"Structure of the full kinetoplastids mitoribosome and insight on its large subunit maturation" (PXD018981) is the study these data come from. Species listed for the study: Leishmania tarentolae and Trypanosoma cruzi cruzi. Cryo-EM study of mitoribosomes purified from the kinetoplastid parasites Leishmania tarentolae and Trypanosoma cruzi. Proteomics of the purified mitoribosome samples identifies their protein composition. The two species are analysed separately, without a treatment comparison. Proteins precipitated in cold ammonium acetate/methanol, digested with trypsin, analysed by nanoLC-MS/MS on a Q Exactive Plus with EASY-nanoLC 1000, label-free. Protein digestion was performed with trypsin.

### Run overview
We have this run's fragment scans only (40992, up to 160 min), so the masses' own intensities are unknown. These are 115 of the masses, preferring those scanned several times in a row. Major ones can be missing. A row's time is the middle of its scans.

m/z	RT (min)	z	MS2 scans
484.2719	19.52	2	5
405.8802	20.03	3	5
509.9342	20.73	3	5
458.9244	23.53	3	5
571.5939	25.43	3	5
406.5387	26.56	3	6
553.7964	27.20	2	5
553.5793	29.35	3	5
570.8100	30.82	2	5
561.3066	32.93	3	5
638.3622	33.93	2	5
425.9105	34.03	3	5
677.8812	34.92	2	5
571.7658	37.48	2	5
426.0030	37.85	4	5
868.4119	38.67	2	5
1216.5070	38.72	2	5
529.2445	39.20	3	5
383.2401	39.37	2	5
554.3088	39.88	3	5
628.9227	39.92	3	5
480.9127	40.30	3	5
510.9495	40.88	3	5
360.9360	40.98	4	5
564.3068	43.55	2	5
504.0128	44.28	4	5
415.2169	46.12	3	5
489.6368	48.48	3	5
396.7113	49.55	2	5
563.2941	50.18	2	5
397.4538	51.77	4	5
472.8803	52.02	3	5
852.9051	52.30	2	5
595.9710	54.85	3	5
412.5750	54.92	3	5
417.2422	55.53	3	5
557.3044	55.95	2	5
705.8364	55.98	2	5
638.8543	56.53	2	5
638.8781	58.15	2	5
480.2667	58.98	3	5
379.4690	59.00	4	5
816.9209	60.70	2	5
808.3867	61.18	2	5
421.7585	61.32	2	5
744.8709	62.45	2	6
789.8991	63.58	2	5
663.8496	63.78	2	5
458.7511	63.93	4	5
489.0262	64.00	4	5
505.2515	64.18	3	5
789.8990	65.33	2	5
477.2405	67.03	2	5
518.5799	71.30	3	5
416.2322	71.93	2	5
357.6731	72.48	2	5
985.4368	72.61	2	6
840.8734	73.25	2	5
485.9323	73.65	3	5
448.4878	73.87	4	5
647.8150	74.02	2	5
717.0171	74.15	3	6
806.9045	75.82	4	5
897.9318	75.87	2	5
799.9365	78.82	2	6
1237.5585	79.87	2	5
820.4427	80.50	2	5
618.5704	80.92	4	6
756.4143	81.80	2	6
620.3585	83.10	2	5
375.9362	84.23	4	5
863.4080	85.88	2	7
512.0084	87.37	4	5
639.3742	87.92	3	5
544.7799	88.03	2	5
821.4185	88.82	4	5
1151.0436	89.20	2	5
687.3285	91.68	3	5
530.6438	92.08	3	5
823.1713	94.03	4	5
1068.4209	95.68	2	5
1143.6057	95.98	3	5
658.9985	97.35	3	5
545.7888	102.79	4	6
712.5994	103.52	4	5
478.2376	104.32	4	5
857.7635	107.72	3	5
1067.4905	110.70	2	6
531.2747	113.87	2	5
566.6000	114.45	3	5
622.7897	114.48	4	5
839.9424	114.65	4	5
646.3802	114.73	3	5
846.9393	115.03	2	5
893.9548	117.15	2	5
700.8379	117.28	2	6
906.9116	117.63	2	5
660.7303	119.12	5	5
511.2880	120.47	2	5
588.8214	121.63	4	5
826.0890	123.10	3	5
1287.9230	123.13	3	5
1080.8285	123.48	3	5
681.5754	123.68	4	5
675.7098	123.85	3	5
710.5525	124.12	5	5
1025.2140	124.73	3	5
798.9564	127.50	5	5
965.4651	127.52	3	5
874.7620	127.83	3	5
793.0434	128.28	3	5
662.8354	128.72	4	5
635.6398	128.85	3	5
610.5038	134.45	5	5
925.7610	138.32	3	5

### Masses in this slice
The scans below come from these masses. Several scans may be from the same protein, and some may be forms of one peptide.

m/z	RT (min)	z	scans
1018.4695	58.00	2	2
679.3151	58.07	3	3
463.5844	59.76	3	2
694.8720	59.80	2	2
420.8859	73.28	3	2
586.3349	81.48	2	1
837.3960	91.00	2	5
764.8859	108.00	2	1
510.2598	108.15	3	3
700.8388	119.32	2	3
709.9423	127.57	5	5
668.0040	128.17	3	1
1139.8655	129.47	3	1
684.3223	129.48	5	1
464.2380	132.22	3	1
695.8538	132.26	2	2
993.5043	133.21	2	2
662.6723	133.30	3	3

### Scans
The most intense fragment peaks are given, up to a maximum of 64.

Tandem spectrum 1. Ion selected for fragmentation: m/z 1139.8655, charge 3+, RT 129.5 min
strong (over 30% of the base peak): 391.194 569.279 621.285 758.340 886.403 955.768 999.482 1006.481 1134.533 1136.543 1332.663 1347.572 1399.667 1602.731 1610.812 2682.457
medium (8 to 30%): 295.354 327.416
Possible sequences:
1. TLADYGIDEFTRIDAIEENDHLQHTESER (0.60)
2. something unlisted (0.40)
From: Ubiquitin-like domain-containing protein (LtaPh_2522800, A0A640KJV3), if the peptide is right
Interpreted peaks:
y(3)	391.194
y(6)	758.340
y(7)	886.403
y(8)	999.482
y(9)	1136.543
b(6)	621.285

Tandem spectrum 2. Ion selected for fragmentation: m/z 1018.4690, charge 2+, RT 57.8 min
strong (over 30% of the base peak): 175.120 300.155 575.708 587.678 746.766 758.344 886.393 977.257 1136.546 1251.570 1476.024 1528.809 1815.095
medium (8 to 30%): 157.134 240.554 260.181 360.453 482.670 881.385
Possible sequences:
1. IDAIEENDHLQHTESER (0.90)
From: Ubiquitin-like domain-containing protein (LtaPh_2522800, A0A640KJV3)
Interpreted peaks:
y(1)	175.120
y(6)	758.344
y(7)	886.393
y(9)	1136.546
y(10)	1251.570
b(3)	300.155

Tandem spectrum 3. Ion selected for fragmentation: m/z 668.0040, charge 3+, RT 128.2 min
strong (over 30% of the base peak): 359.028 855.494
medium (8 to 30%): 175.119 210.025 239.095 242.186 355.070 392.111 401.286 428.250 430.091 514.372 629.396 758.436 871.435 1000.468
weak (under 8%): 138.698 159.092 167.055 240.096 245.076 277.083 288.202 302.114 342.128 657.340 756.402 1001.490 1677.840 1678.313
Possible sequences:
1. LKDWNVDEM(+15.99)PEDLLLR (0.99)
From: Ubiquitin-like domain-containing protein (LtaPh_2522800, A0A640KJV3)
Interpreted peaks:
y(1)	175.119
y(2)	288.202
y(3)	401.286
y(4)	514.372
y(5)	629.396
y(6)	758.436
y(7)	855.494
y(7)++	428.250
b(2)	242.186
b(5)	657.340
b(6)	756.402
b(7)	871.435
b(8)	1000.468
int DE	245.076
int EM(+15.99)	277.083
int DW	302.114
int PED	342.128
int DEM(+15.99)	392.111
W immonium	159.092

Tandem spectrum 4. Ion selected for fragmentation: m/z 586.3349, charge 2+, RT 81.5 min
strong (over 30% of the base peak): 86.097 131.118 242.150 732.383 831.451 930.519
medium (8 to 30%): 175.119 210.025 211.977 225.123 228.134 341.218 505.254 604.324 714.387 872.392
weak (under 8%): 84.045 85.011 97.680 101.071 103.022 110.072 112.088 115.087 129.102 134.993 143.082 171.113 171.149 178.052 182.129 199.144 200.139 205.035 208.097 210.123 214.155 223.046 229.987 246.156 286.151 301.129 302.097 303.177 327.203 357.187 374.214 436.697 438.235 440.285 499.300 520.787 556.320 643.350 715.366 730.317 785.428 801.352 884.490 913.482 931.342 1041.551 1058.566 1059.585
Possible sequences:
1. IQVVQVMAQR (0.99)
From: Ubiquitin-like domain-containing protein (LtaPh_2522800, A0A640KJV3)
Interpreted peaks:
y(1)	175.119
y(2)	303.177
y(3)	374.214
y(4)	505.254
y(5)	604.324
y(6)	732.383
y(7)	831.451
y(8)	930.519
b(2)	242.150
b(3)	341.218
b(4)	440.285
y(2)-NH3	286.151
y(3)-NH3	357.187
y(9)-NH3	1041.551
b(2)-NH3	225.123
a(2)	214.155
int VV-CO	171.149
int VV	199.144
int QV-CO	200.139
int QV	228.134
int QVV	327.203
Q-NH3 immonium	84.045
L/I immonium	86.097
Q immonium	101.071
R-NH3 immonium	112.088
Probably mixed in: HYGGSLDAAVAASGPGVAR/3 at m/z 585.96, with y(2) 246.156, b(2) 301.129, y(5) 499.300, y(6) 556.320, y(7) 643.350, y(8) 714.387, b(7) 730.317, y(9) 785.428, b(8) 801.352, b(9) 872.392, y(10) 884.490

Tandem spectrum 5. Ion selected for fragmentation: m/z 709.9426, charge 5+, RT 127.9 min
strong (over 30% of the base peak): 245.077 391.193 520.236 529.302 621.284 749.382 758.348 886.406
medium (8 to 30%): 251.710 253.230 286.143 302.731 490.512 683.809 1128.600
Possible sequences:
1. KTLADYGIDEFTRIDAIEENDHLQHTESER (0.60)
2. something unlisted (0.40)
From: Ubiquitin-like domain-containing protein (LtaPh_2522800, A0A640KJV3), if the peptide is right
Interpreted peaks:
y(3)	391.193
y(4)	520.236
y(5)	621.284
y(6)	758.348
y(7)	886.406
b(5)	529.302
b(7)	749.382
int DE	245.077

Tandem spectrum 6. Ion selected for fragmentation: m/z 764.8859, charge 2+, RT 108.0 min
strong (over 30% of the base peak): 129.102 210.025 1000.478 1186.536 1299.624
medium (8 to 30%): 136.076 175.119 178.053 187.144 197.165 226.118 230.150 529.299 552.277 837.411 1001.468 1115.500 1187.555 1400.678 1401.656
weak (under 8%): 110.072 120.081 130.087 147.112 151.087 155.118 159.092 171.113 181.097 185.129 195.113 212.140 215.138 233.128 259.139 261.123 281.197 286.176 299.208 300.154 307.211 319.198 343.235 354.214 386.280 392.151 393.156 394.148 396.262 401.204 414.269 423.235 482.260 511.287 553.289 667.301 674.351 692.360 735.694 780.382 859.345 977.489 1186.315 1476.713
Possible sequences:
1. KTLADYGIDEFTR (0.99)
From: Ubiquitin-like domain-containing protein (LtaPh_2522800, A0A640KJV3)
Interpreted peaks:
y(1)	175.119
y(3)	423.235
y(4)	552.277
y(5)	667.301
y(6)	780.382
y(7)	837.411
y(8)	1000.478
y(9)	1115.500
y(10)	1186.536
y(11)	1299.624
y(12)	1400.678
b(2)	230.150
b(3)	343.235
b(4)	414.269
b(5)	529.299
b(6)	692.360
b(9)	977.489
y(2)-NH3	259.139
b(2)-H2O	212.140
b(4)-H2O	396.262
b(5)-H2O	511.287
b(6)-H2O	674.351
int GI	171.113
int LA	185.129
int TL-CO	187.144
int TL	215.138
int TLA	286.176
int LAD	300.154
int TLAD	401.204
F immonium	120.081
Y immonium	136.076

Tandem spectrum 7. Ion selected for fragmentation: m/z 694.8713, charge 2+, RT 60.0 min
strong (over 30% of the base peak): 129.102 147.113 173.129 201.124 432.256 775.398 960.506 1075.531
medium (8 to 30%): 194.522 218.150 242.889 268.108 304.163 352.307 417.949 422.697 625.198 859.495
Possible sequences:
1. LSIDGKDLDERK (0.99)
From: Ubiquitin-like domain-containing protein (LtaPh_2522800, A0A640KJV3)
Interpreted peaks:
y(1)	147.113
y(3)	432.256
y(6)	775.398
y(8)	960.506
y(9)	1075.531
b(2)	201.124
y(1)-H2O	129.102
a(2)	173.129

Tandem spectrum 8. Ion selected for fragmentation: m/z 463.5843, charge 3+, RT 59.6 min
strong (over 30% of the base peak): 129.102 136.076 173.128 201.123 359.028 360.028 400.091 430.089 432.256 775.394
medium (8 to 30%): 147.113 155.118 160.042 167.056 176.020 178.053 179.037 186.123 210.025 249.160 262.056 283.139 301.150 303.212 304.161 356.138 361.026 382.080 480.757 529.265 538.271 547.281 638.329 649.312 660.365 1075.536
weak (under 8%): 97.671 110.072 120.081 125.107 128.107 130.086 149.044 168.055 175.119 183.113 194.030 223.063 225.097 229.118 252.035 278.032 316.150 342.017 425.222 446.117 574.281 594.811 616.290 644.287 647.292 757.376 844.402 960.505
Same neutral mass as scan 7, at another charge and at about the same time. Shared peaks include that scan's b(2), y(1), y(3), y(6), y(8) and y(9).
Possible sequences:
1. LSIDGKDLDERK (0.99)
From: Ubiquitin-like domain-containing protein (LtaPh_2522800, A0A640KJV3)
Interpreted peaks:
y(1)	147.113
y(2)	303.212
y(3)	432.256
y(4)	547.281
y(5)	660.365
y(6)	775.394
y(8)	960.505
y(8)++	480.757
y(9)	1075.536
y(9)++	538.271
y(10)++	594.811
y(11)++	638.329
b(2)	201.123
y(1)-H2O	129.102
y(1)-NH3	130.086
y(4)-H2O	529.265
y(6)-H2O	757.376
b(2)-H2O	183.113
a(2)	173.128
int DGK	301.150
int SID	316.150

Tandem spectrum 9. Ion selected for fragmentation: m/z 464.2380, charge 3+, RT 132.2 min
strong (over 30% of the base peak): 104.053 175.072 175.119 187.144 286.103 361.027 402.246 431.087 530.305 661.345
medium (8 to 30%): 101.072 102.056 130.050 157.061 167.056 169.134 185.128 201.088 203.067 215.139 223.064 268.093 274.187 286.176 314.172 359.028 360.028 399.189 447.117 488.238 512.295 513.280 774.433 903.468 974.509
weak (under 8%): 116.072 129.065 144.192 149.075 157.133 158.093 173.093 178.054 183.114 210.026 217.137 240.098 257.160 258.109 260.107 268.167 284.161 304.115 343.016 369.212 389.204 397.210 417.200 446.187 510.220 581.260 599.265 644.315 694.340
Possible sequences:
1. DSTIAELMQQVR (0.99)
From: Ubiquitin-like domain-containing protein (LtaPh_2522800, A0A640KJV3)
Interpreted peaks:
y(1)	175.119
y(2)	274.187
y(3)	402.246
y(4)	530.305
y(5)	661.345
y(6)	774.433
y(7)	903.468
y(8)	974.509
b(2)	203.067
b(3)	304.115
b(4)	417.200
b(5)	488.238
y(1)-NH3	158.093
y(2)-NH3	257.160
y(4)-H2O	512.295
y(4)-NH3	513.280
y(5)-NH3	644.315
b(3)-H2O	286.103
b(4)-H2O	399.189
b(6)-H2O	599.265
a(2)	175.072
a(4)	389.204
int IA-CO	157.133
int AE-CO	173.093
int IA	185.128
int TI-CO	187.144
int AE	201.088
int TI	215.139
int MQ	260.107
int TIA-H2O	268.167
int TIA	286.176
int IAE	314.172
Q immonium	101.072
E immonium	102.056
M immonium	104.053

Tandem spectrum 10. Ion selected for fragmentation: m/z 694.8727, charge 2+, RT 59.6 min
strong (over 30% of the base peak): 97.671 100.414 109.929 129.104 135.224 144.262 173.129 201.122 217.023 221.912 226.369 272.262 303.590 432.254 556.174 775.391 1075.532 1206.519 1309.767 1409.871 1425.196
Same neutral mass as scan 8, at another charge and at about the same time. Recurring here: that scan's b(2), y(3), y(6) and y(9).
Possible sequences:
1. LSIDGKDLDERK (0.90)
From: Ubiquitin-like domain-containing protein (LtaPh_2522800, A0A640KJV3)
Interpreted peaks:
y(3)	432.254
y(6)	775.391
y(9)	1075.532
b(2)	201.122
y(1)-H2O	129.104
a(2)	173.129

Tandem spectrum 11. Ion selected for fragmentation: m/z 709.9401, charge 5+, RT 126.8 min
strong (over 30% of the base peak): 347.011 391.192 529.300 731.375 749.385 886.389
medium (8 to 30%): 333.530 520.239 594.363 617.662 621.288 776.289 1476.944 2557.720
Possible sequences:
1. KTLADYGIDEFTRIDAIEENDHLQHTESER (0.60)
2. something unlisted (0.40)
From: Ubiquitin-like domain-containing protein (LtaPh_2522800, A0A640KJV3), if the peptide is right
Interpreted peaks:
y(3)	391.192
y(4)	520.239
y(5)	621.288
b(5)	529.300
b(7)	749.385
b(7)-H2O	731.375

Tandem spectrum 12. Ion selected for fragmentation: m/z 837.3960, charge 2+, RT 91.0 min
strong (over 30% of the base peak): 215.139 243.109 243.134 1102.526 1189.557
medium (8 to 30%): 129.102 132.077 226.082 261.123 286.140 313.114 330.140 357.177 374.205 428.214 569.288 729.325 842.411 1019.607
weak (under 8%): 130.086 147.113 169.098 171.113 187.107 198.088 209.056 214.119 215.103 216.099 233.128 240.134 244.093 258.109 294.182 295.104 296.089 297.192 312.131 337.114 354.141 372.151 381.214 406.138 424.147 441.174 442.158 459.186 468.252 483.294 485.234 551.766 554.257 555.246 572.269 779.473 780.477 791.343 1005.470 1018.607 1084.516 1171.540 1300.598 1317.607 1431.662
Possible sequences:
1. IENQSPYLC(+57.02)TSSFK (0.99)
From: Ubiquitin-like domain-containing protein (LtaPh_2522800, A0A640KJV3)
Interpreted peaks:
y(1)	147.113
y(2)	294.182
y(3)	381.214
y(5)	569.288
y(6)	729.325
y(7)	842.411
y(8)	1005.470
y(9)	1102.526
y(9)++	551.766
y(10)	1189.557
y(11)	1317.607
y(12)	1431.662
b(2)	243.134
b(3)	357.177
b(4)	485.234
b(5)	572.269
y(1)-H2O	129.102
y(1)-NH3	130.086
y(9)-H2O	1084.516
y(10)-H2O	1171.540
y(11)-NH3	1300.598
b(5)-H2O	554.257
b(5)-NH3	555.246
a(2)	215.139
int QS-H2O	198.088
int QS	216.099
int EN-H2O	226.082
int PY-CO	233.128
int NQ	243.109
int EN	244.093
int PY	261.123
int NQS-H2O	312.131
int NQS	330.140
int ENQ-H2O	354.141
int ENQ	372.151
int ENQS	459.186
Probably mixed in: DVAAAVASGTAGSAADAAAPAKTAVSAAPAAPAKPAPAK/4 at m/z 836.45, with b(2) 215.103, b(3) 286.140, b(5) 428.214, y(5) 483.294, y(8) 779.473, y(11) 1018.607

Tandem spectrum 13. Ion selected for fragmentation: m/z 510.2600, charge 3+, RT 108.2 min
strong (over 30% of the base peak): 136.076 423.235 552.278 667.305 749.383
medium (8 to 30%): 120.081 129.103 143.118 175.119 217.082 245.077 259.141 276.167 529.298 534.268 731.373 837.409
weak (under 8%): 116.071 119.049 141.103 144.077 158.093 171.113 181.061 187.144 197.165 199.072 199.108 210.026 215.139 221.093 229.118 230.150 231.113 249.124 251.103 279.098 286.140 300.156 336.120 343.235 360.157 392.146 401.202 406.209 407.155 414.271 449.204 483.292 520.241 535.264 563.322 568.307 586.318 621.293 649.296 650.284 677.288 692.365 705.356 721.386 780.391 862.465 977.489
Same neutral mass as scan 6, at another charge and at about the same time. The peaks in common include that scan's b(6), b(9), y(1), y(3), y(4), y(5), y(6) and y(7).
Possible sequences:
1. KTLADYGIDEFTR (0.99)
From: Ubiquitin-like domain-containing protein (LtaPh_2522800, A0A640KJV3)
Interpreted peaks:
y(1)	175.119
y(2)	276.167
y(3)	423.235
y(4)	552.278
y(5)	667.305
y(6)	780.391
y(7)	837.409
b(2)	230.150
b(3)	343.235
b(4)	414.271
b(5)	529.298
b(6)	692.365
b(7)	749.383
b(8)	862.465
b(9)	977.489
y(1)-NH3	158.093
y(2)-NH3	259.141
y(3)-NH3	406.209
y(4)-H2O	534.268
y(5)-H2O	649.296
y(5)-NH3	650.284
b(7)-H2O	731.373
a(7)	721.386
int GI-CO	143.118
int GI	171.113
int TL-CO	187.144
int TL	215.139
int DE-CO	217.082
int YG	221.093
int ID	229.118
int FT-H2O	231.113
int DE	245.077
int FT	249.124
int DY-CO	251.103
int DY	279.098
int GID	286.140
int LAD	300.156
int DYG	336.120
int DEF	392.146
int TLAD	401.202
int ADYG	407.155
int DYGI	449.204
F immonium	120.081
Y immonium	136.076

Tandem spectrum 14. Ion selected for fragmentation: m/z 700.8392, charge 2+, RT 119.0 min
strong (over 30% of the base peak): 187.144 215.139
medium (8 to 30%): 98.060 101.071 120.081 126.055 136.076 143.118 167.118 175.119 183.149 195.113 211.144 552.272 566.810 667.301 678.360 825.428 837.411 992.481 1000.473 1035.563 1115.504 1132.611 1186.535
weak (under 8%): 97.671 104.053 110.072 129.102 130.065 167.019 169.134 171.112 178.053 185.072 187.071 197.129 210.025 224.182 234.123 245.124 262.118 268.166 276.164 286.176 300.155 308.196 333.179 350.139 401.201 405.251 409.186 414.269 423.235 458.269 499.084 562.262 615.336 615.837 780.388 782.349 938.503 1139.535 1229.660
Relative to scan 6, this peptide measures about 128.09 Da lighter. Shared peaks include scan 6's y(3), y(4), y(5), y(6), y(7), y(8), y(9) and y(10). Shifted by that mass: that scan's b(3) to 215.139 (b(2) here), b(4) to 286.176 (b(3) here), b(5) to 401.201 (b(4) here).
Possible sequences:
1. TLADYGIDEFTR (0.99)
From: Ubiquitin-like domain-containing protein (LtaPh_2522800, A0A640KJV3)
Interpreted peaks:
y(1)	175.119
y(2)	276.164
y(3)	423.235
y(4)	552.272
y(5)	667.301
y(6)	780.388
y(7)	837.411
y(8)	1000.473
y(9)	1115.504
y(10)	1186.535
b(2)	215.139
b(3)	286.176
b(4)	401.201
b(2)-H2O	197.129
b(3)-H2O	268.166
a(2)	187.144
int AD	187.071
int LAD	300.155
F immonium	120.081
Y immonium	136.076
Probably mixed in: AVPPPLFGYPVSR/2 at m/z 700.39, with b(2) 171.112, y(4) 458.269, y(6) 678.360, y(7) 825.428, y(8) 938.503, y(9) 1035.563, y(10) 1132.611, y(11) 1229.660

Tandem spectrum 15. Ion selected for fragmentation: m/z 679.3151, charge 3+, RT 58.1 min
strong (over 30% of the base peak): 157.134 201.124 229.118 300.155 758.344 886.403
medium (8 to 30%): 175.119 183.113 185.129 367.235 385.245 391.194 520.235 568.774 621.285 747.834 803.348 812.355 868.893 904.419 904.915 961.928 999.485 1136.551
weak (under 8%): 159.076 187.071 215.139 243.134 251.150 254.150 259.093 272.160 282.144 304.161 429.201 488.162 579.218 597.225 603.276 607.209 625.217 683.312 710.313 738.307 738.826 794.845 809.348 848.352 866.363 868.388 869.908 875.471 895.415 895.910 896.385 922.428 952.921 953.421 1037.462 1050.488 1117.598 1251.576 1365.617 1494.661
The same neutral mass as scan 2, at another charge and at about the same time. Recurring here: scan 2's b(3), y(1), y(6), y(7), y(9) and y(10).
Possible sequences:
1. IDAIEENDHLQHTESER (0.99)
From: Ubiquitin-like domain-containing protein (LtaPh_2522800, A0A640KJV3)
Interpreted peaks:
y(1)	175.119
y(2)	304.161
y(3)	391.194
y(4)	520.235
y(5)	621.285
y(6)	758.344
y(7)	886.403
y(8)	999.485
y(9)	1136.551
y(9)++	568.774
y(10)	1251.576
y(11)	1365.617
y(11)++	683.312
y(12)	1494.661
y(12)++	747.834
y(13)++	812.355
y(14)++	868.893
y(15)++	904.419
y(16)++	961.928
b(2)	229.118
b(3)	300.155
b(9)	1037.462
y(5)-H2O	603.276
y(7)-H2O	868.388
y(12)-H2O++	738.826
y(13)-H2O++	803.348
y(15)-H2O++	895.415
y(15)-NH3++	895.910
y(16)-H2O++	952.921
y(16)-NH3++	953.421
b(3)-H2O	282.144
a(2)	201.124
a(3)	272.160
int AI-CO	157.134
int DA-CO	159.076
int AI	185.129
int DA	187.071
int IE-CO	215.139
int IE	243.134
int HL	251.150
int EE	259.093
int DAIE	429.201
int EEND	488.162
y(15)++ isotope	904.915

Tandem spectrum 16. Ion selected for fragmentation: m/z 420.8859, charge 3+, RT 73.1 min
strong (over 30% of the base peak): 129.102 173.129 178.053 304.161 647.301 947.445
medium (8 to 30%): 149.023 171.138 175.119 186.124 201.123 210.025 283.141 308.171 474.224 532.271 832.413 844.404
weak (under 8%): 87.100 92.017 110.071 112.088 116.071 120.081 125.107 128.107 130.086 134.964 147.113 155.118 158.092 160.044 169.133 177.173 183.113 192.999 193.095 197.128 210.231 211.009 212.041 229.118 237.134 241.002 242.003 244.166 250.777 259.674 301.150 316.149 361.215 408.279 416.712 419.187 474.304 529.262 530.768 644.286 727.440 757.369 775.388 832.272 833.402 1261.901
Compared with scan 7, this peptide measures about 128.09 Da lighter. The peaks in common include that scan's b(2). Shifted by that mass: scan 7's y(3) to 304.161 (y(2) here), y(6) to 647.301 (y(5) here), y(8) to 832.413 (y(7) here), y(9) to 947.445 (y(8) here).
Possible sequences:
1. LSIDGKDLDER (0.99)
From: Ubiquitin-like domain-containing protein (LtaPh_2522800, A0A640KJV3)
Interpreted peaks:
y(1)	175.119
y(2)	304.161
y(3)	419.187
y(4)	532.271
y(5)	647.301
y(6)	775.388
y(7)	832.413
y(7)++	416.712
y(8)	947.445
y(8)++	474.224
y(9)++	530.768
b(2)	201.123
y(1)-NH3	158.092
b(2)-H2O	183.113
a(2)	173.129
int GK	186.124
int ID	229.118
int DGK	301.150
int SID	316.149
R-NH3 immonium	112.088

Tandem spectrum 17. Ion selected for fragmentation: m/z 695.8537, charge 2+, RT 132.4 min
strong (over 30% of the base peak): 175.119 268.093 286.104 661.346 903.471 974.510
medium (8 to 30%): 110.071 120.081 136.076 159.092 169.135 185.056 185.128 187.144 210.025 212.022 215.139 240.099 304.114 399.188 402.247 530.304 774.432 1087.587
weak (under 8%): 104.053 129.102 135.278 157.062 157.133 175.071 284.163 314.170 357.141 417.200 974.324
The same neutral mass as scan 9, at another charge and at about the same time. Shared peaks include scan 9's b(4), y(1), y(3), y(4), y(5), y(6), y(7) and y(8).
Possible sequences:
1. DSTIAELMQQVR (0.99)
From: Ubiquitin-like domain-containing protein (LtaPh_2522800, A0A640KJV3)
Interpreted peaks:
y(1)	175.119
y(3)	402.247
y(4)	530.304
y(5)	661.346
y(6)	774.432
y(7)	903.471
y(8)	974.510
y(9)	1087.587
b(3)	304.114
b(4)	417.200
b(2)-H2O	185.056
b(3)-H2O	286.104
b(4)-H2O	399.188
a(2)	175.071
int IA-CO	157.133
int IA	185.128
int TI-CO	187.144
int TI	215.139
int IAE	314.170
M immonium	104.053

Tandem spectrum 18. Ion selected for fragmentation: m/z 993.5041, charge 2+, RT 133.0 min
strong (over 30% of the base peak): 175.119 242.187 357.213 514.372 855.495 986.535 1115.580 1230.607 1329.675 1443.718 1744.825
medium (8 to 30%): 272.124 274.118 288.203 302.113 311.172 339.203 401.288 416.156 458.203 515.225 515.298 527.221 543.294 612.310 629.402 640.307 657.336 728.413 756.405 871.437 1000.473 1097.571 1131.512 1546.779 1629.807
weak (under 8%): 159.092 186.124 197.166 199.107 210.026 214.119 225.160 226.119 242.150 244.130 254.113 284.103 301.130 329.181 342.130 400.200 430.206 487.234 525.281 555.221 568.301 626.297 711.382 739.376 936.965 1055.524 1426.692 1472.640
Compared with scan 3, this peptide measures about 16.00 Da lighter. Shared peaks include scan 3's b(7), b(8), y(1), y(2), y(3), y(4), y(5) and y(7).
Possible sequences:
1. LKDWNVDEMPEDLLLR (0.99)
From: Ubiquitin-like domain-containing protein (LtaPh_2522800, A0A640KJV3)
Interpreted peaks:
y(1)	175.119
y(2)	288.203
y(3)	401.288
y(4)	514.372
y(5)	629.402
y(7)	855.495
y(8)	986.535
y(9)	1115.580
y(10)	1230.607
y(11)	1329.675
y(12)	1443.718
y(13)	1629.807
y(14)	1744.825
y(15)++	936.965
b(2)	242.187
b(3)	357.213
b(4)	543.294
b(5)	657.336
b(6)	756.405
b(7)	871.437
b(8)	1000.473
b(9)	1131.512
b(12)	1472.640
y(9)-H2O	1097.571
y(12)-NH3	1426.692
b(2)-NH3	225.160
b(3)-H2O	339.203
b(4)-H2O	525.281
b(5)-NH3	640.307
b(6)-NH3	739.376
a(4)	515.298
a(6)	728.413
int NV-CO	186.124
int NV	214.119
int KD	244.130
int DW-CO	274.118
int WN	301.130
int DW	302.113
int PED	342.130
int WNV	400.200
int DWN	416.156
int DWNV	515.225
int PEDLL	568.301
W immonium	159.092

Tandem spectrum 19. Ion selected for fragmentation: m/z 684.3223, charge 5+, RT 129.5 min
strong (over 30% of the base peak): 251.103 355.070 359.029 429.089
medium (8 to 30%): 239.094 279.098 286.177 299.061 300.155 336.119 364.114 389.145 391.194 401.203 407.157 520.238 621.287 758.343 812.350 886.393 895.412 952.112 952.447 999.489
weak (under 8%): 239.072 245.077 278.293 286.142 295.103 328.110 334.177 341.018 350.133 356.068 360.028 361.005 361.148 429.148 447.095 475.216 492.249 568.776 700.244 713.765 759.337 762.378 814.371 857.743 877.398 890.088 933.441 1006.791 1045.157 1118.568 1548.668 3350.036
Relative to scan 15, the neutral mass is about 1381.65 Da heavier. Shared peaks include that scan's y(3), y(4), y(6), y(7), y(8), y(9)++ and y(13)++.
Possible sequences:
1. TLADYGIDEFTRIDAIEENDHLQHTESER (0.90)
From: Ubiquitin-like domain-containing protein (LtaPh_2522800, A0A640KJV3)
Interpreted peaks:
y(3)	391.194
y(4)	520.238
y(6)	758.343
y(7)	886.393
y(8)	999.489
y(9)++	568.776
y(13)++	812.350
y(22)+++	895.412
y(24)+++	952.112
b(3)	286.177
b(4)	401.203
b(6)	621.287
int GID	286.142
int LAD	300.155
int YGI	334.177
int DYG	336.119
int ADY	350.133
int ADYG	407.157
y(24)+++ isotope	952.447

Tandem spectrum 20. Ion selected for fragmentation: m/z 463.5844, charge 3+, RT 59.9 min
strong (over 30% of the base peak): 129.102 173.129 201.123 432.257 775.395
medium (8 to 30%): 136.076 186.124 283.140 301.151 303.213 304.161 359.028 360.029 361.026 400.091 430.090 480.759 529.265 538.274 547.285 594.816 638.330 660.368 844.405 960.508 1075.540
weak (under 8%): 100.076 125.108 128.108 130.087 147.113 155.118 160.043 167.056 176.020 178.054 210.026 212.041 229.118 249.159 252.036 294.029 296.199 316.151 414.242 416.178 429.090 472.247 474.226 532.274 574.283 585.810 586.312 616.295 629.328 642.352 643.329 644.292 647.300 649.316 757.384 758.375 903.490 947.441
Same precursor as scan 8 and at about the same time. Recurring here: that scan's y(5), y(6), y(8), y(8)++, y(9), y(9)++, y(10)++ and y(11)++.
Possible sequences:
1. LSIDGKDLDERK (0.99)
From: Ubiquitin-like domain-containing protein (LtaPh_2522800, A0A640KJV3)
Interpreted peaks:
y(1)	147.113
y(2)	303.213
y(3)	432.257
y(4)	547.285
y(5)	660.368
y(6)	775.395
y(7)	903.490
y(8)	960.508
y(8)++	480.759
y(9)	1075.540
y(9)++	538.274
y(10)++	594.816
y(11)++	638.330
b(2)	201.123
y(1)-H2O	129.102
y(1)-NH3	130.087
y(3)-H2O	414.242
y(5)-H2O	642.352
y(6)-H2O	757.384
y(6)-NH3	758.375
y(8)-NH3++	472.247
y(10)-H2O++	585.810
y(11)-H2O++	629.328
b(3)-H2O	296.199
a(2)	173.129
int GK	186.124
int ID	229.118
int DGK	301.151
int SID	316.151
int DGKD	416.178
y(10)-H2O++ isotope	586.312

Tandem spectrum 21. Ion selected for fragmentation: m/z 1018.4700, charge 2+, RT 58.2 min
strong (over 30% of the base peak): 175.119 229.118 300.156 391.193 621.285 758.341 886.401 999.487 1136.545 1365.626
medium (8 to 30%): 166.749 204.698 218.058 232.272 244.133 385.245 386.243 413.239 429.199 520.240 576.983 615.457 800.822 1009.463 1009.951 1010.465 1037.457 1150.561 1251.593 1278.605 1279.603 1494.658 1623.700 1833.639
The same neutral mass as scan 15, in a different charge state and at about the same time. Recurring here: that scan's y(4), y(5), y(6), y(7), y(8), y(9), y(11) and y(12).
Possible sequences:
1. IDAIEENDHLQHTESER (0.99)
From: Ubiquitin-like domain-containing protein (LtaPh_2522800, A0A640KJV3)
Interpreted peaks:
y(1)	175.119
y(3)	391.193
y(4)	520.240
y(5)	621.285
y(6)	758.341
y(7)	886.401
y(8)	999.487
y(9)	1136.545
y(11)	1365.626
y(12)	1494.658
y(13)	1623.700
b(2)	229.118
b(3)	300.156
b(4)	413.239
b(9)	1037.457
b(11)	1278.605
a(4)	385.245
precursor-H2O++	1009.463
precursor-NH3++	1009.951
int DAIE	429.199
b(11) isotope	1279.603

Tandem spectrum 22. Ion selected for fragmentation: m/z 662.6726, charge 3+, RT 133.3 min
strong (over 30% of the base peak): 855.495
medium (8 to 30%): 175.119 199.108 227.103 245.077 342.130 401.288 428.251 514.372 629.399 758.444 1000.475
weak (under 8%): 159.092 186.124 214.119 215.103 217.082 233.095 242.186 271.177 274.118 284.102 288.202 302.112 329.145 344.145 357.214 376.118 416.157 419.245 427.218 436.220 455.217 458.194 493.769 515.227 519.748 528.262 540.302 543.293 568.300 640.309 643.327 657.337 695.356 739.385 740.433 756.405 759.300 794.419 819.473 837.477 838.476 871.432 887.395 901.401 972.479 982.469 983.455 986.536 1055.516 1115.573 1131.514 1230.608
The same neutral mass as scan 18, at another charge and at about the same time. The peaks in common include that scan's y(2), y(3), y(4), y(5), y(7), y(8), y(9) and y(10).
Possible sequences:
1. LKDWNVDEMPEDLLLR (0.99)
From: Ubiquitin-like domain-containing protein (LtaPh_2522800, A0A640KJV3)
Interpreted peaks:
y(1)	175.119
y(2)	288.202
y(3)	401.288
y(4)	514.372
y(5)	629.399
y(6)	758.444
y(7)	855.495
y(7)++	428.251
y(8)	986.536
y(8)++	493.769
y(9)	1115.573
y(10)	1230.608
b(2)	242.186
b(3)	357.214
b(4)	543.293
b(5)	657.337
b(6)	756.405
b(7)	871.432
b(7)++	436.220
b(8)	1000.475
b(9)	1131.514
y(2)-NH3	271.177
y(6)-H2O	740.433
y(7)-H2O	837.477
y(7)-NH3	838.476
y(7)-H2O++	419.245
b(5)-NH3	640.309
b(6)-NH3	739.385
b(7)-H2O++	427.218
b(8)-H2O	982.469
b(8)-NH3	983.455
a(8)	972.479
int NV-CO	186.124
int PE-CO	199.108
int NV	214.119
int VD	215.103
int DE-CO	217.082
int PE	227.103
int DE	245.077
int DW-CO	274.118
int DW	302.112
int NVD	329.145
int PED	342.130
int VDE	344.145
int DEM	376.118
int DWN	416.157
int PEDL	455.217
int DWNV	515.227
int PEDLL	568.300
W immonium	159.092

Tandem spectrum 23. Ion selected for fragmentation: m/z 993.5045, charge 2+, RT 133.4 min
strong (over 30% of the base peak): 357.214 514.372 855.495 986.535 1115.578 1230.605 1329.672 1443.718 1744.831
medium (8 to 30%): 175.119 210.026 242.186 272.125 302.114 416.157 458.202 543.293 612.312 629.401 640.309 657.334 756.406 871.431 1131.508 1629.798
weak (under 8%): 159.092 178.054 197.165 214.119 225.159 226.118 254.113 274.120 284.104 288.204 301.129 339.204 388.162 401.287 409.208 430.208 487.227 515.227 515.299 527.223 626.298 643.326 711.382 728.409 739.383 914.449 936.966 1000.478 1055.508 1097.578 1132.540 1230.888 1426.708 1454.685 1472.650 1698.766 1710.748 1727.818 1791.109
Same precursor as scan 18 and at about the same time. Recurring here: scan 18's y(8), y(9), y(10), y(11), y(12), y(13), y(14) and y(15)++.
Possible sequences:
1. LKDWNVDEMPEDLLLR (0.99)
From: Ubiquitin-like domain-containing protein (LtaPh_2522800, A0A640KJV3)
Interpreted peaks:
y(1)	175.119
y(2)	288.204
y(3)	401.287
y(4)	514.372
y(5)	629.401
y(7)	855.495
y(8)	986.535
y(9)	1115.578
y(10)	1230.605
y(11)	1329.672
y(12)	1443.718
y(13)	1629.798
y(14)	1744.831
y(15)++	936.966
b(2)	242.186
b(3)	357.214
b(4)	543.293
b(5)	657.334
b(6)	756.406
b(7)	871.431
b(8)	1000.478
b(9)	1131.508
b(12)	1472.650
y(9)-H2O	1097.578
b(2)-NH3	225.159
b(3)-H2O	339.204
b(5)-NH3	640.309
b(6)-NH3	739.383
a(4)	515.299
a(6)	728.409
int NV	214.119
int DW-CO	274.120
int WN	301.129
int DW	302.114
int DWN	416.157
int KDW	430.208
int DWNV	515.227
W immonium	159.092

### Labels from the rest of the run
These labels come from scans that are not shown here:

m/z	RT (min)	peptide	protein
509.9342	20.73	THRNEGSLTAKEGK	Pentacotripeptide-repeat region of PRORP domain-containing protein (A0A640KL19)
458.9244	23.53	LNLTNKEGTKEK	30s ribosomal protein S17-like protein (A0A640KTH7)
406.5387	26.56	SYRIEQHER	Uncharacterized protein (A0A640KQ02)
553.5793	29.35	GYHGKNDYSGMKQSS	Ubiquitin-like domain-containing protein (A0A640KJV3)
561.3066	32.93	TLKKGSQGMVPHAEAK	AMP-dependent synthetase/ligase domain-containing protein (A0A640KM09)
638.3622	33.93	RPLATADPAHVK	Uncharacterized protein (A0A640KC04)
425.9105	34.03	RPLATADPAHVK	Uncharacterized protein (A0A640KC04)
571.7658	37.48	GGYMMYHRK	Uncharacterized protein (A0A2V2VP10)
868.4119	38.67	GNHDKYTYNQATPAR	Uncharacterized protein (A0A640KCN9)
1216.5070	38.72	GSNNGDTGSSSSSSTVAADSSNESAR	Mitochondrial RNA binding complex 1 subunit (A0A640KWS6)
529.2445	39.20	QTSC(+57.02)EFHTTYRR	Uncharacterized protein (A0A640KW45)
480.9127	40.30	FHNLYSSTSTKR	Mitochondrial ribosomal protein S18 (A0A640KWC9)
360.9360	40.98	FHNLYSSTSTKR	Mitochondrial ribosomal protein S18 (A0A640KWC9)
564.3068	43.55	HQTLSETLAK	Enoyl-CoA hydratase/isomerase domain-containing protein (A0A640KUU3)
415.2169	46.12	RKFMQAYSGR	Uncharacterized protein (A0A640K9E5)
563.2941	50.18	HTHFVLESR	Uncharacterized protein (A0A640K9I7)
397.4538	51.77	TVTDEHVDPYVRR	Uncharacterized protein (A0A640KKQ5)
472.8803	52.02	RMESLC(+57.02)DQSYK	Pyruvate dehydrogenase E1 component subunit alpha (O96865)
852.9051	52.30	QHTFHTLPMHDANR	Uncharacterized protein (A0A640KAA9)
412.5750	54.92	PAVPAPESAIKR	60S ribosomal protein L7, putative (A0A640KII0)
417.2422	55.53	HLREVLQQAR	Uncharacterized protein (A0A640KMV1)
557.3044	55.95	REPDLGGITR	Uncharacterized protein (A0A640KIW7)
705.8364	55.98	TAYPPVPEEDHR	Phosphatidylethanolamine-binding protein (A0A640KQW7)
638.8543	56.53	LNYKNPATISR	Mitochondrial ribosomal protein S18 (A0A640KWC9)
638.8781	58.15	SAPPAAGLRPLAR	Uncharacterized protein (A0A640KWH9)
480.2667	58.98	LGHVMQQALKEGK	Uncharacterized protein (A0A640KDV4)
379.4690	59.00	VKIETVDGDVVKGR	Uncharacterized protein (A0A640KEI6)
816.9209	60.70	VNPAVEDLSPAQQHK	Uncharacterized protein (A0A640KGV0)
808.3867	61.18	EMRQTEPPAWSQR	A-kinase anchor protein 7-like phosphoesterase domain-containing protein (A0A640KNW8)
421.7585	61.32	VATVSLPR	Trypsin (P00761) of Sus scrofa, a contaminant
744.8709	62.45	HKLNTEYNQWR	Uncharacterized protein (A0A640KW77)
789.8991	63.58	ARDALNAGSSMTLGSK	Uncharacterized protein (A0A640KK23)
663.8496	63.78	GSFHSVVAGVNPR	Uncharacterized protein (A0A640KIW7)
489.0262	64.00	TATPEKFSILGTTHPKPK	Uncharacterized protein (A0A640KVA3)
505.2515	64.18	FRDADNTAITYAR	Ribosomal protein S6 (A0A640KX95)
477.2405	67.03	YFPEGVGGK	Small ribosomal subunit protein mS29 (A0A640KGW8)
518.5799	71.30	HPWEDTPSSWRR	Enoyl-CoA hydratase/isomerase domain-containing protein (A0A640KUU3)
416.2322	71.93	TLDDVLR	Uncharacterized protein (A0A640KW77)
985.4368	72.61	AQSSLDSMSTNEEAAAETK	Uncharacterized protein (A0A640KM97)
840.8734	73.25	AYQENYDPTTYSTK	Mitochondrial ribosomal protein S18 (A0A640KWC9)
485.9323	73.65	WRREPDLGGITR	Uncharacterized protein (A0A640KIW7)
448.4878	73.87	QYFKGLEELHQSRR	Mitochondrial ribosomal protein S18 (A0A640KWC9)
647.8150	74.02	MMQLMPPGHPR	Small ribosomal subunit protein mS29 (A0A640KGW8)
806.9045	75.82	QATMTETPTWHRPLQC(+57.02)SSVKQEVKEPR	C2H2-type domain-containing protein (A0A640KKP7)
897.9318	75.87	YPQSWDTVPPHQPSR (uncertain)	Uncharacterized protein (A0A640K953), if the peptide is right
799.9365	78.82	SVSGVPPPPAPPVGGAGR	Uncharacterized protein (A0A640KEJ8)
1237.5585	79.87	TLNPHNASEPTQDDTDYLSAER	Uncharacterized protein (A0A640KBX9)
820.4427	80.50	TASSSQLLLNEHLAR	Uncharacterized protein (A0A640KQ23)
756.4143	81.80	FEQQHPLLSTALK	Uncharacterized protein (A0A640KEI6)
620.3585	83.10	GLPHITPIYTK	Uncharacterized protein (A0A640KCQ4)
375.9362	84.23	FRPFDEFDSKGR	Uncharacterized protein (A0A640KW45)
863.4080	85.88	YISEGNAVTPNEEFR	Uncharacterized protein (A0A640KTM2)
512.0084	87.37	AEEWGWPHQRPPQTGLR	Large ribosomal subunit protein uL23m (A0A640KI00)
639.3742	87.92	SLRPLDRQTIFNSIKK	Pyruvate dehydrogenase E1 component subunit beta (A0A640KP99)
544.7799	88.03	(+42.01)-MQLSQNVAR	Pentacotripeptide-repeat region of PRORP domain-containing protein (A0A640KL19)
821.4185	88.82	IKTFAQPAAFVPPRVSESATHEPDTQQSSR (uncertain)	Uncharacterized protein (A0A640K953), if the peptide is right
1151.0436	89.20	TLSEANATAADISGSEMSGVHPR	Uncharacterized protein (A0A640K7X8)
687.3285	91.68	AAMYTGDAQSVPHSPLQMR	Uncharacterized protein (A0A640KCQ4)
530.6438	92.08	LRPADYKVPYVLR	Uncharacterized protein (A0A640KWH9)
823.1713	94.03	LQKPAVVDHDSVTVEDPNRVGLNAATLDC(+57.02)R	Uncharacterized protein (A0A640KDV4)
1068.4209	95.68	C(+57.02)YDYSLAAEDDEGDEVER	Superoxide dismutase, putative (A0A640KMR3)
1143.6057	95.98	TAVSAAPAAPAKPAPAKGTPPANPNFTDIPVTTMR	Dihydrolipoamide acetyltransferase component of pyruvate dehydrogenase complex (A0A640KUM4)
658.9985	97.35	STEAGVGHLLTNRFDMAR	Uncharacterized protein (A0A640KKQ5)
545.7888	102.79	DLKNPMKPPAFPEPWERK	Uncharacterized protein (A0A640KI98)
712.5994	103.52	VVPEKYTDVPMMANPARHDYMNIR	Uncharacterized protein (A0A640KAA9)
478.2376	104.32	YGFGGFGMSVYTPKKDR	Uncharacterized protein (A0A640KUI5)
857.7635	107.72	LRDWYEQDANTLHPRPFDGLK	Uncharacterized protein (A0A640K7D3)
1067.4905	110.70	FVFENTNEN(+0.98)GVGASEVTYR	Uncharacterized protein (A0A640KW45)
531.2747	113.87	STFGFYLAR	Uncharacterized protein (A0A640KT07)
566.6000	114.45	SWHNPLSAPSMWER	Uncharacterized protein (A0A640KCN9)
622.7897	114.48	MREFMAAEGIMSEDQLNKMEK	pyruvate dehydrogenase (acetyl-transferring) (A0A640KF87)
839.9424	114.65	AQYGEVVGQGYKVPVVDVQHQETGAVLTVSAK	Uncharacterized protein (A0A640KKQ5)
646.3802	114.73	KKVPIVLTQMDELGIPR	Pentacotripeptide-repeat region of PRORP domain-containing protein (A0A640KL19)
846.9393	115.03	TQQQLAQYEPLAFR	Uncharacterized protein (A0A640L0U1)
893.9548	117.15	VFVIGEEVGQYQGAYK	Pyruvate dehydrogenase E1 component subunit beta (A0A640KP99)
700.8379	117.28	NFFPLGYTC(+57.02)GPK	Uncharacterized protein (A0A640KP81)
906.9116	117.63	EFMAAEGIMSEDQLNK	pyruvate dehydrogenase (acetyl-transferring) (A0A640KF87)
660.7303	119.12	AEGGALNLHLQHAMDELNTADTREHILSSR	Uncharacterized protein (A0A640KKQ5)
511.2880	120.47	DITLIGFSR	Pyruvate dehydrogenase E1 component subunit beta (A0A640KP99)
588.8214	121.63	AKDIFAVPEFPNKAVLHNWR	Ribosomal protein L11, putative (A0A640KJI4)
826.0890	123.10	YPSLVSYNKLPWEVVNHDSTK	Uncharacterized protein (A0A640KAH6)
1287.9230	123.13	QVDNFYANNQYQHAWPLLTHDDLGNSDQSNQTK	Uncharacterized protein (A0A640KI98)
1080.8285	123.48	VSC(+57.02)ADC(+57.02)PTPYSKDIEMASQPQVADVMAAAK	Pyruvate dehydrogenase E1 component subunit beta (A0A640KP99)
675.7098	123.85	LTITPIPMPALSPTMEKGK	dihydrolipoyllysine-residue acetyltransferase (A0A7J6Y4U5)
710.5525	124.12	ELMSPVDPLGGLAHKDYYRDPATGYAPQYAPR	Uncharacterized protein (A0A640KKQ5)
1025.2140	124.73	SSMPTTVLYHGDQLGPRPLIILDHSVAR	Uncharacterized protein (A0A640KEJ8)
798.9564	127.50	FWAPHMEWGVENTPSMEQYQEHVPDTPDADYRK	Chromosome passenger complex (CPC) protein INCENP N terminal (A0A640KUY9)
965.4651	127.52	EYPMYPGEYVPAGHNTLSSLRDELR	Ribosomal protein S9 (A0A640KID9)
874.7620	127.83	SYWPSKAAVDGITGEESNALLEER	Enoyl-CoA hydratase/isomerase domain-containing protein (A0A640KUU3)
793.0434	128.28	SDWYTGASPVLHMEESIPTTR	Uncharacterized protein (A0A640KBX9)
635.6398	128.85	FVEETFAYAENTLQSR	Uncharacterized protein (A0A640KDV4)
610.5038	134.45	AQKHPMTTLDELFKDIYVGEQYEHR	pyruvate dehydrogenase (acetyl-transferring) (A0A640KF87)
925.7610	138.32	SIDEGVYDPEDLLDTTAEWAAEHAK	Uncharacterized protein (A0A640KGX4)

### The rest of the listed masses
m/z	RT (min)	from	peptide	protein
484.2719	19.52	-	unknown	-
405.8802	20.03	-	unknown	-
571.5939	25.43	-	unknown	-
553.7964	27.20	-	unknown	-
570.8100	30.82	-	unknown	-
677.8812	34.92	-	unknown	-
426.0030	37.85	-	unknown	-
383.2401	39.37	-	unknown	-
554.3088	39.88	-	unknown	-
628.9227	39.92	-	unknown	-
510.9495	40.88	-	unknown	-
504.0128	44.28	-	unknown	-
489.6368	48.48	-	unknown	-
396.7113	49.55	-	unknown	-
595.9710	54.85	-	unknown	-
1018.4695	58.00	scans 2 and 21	IDAIEENDHLQHTESER	Ubiquitin-like domain-containing protein (A0A640KJV3)
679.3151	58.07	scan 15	IDAIEENDHLQHTESER	Ubiquitin-like domain-containing protein (A0A640KJV3)
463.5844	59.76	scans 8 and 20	LSIDGKDLDERK	Ubiquitin-like domain-containing protein (A0A640KJV3)
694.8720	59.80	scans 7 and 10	LSIDGKDLDERK	Ubiquitin-like domain-containing protein (A0A640KJV3)
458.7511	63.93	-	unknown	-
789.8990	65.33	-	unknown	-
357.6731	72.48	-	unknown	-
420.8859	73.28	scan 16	LSIDGKDLDER	Ubiquitin-like domain-containing protein (A0A640KJV3)
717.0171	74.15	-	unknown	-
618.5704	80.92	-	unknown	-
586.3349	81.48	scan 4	IQVVQVMAQR	Ubiquitin-like domain-containing protein (A0A640KJV3)
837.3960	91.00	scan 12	IENQSPYLC(+57.02)TSSFK	Ubiquitin-like domain-containing protein (A0A640KJV3)
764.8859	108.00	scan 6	KTLADYGIDEFTR	Ubiquitin-like domain-containing protein (A0A640KJV3)
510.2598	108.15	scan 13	KTLADYGIDEFTR	Ubiquitin-like domain-containing protein (A0A640KJV3)
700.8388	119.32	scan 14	TLADYGIDEFTR	Ubiquitin-like domain-containing protein (A0A640KJV3)
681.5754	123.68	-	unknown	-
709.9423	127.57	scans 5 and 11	KTLADYGIDEFTRIDAIEENDHLQHTESER (uncertain)	Ubiquitin-like domain-containing protein (A0A640KJV3), if the peptide is right
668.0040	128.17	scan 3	LKDWNVDEM(+15.99)PEDLLLR	Ubiquitin-like domain-containing protein (A0A640KJV3)
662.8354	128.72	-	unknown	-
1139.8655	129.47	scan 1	TLADYGIDEFTRIDAIEENDHLQHTESER (uncertain)	Ubiquitin-like domain-containing protein (A0A640KJV3), if the peptide is right
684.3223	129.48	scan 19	TLADYGIDEFTRIDAIEENDHLQHTESER	Ubiquitin-like domain-containing protein (A0A640KJV3)
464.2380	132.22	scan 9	DSTIAELMQQVR	Ubiquitin-like domain-containing protein (A0A640KJV3)
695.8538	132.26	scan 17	DSTIAELMQQVR	Ubiquitin-like domain-containing protein (A0A640KJV3)
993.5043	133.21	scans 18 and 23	LKDWNVDEMPEDLLLR	Ubiquitin-like domain-containing protein (A0A640KJV3)
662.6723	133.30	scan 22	LKDWNVDEMPEDLLLR	Ubiquitin-like domain-containing protein (A0A640KJV3)

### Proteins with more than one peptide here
- Scans 2, 3, 4, 6, 7, 8, 9, 10, 12, 13, 14, 15, 16, 17, 18, 19, 20, 21, 22 and 23: 10 peptides of Ubiquitin-like domain-containing protein (LtaPh_2522800, A0A640KJV3). These scans cover residues 106-198 of its 236 residues. Scans 1, 5 and 11 may belong here too.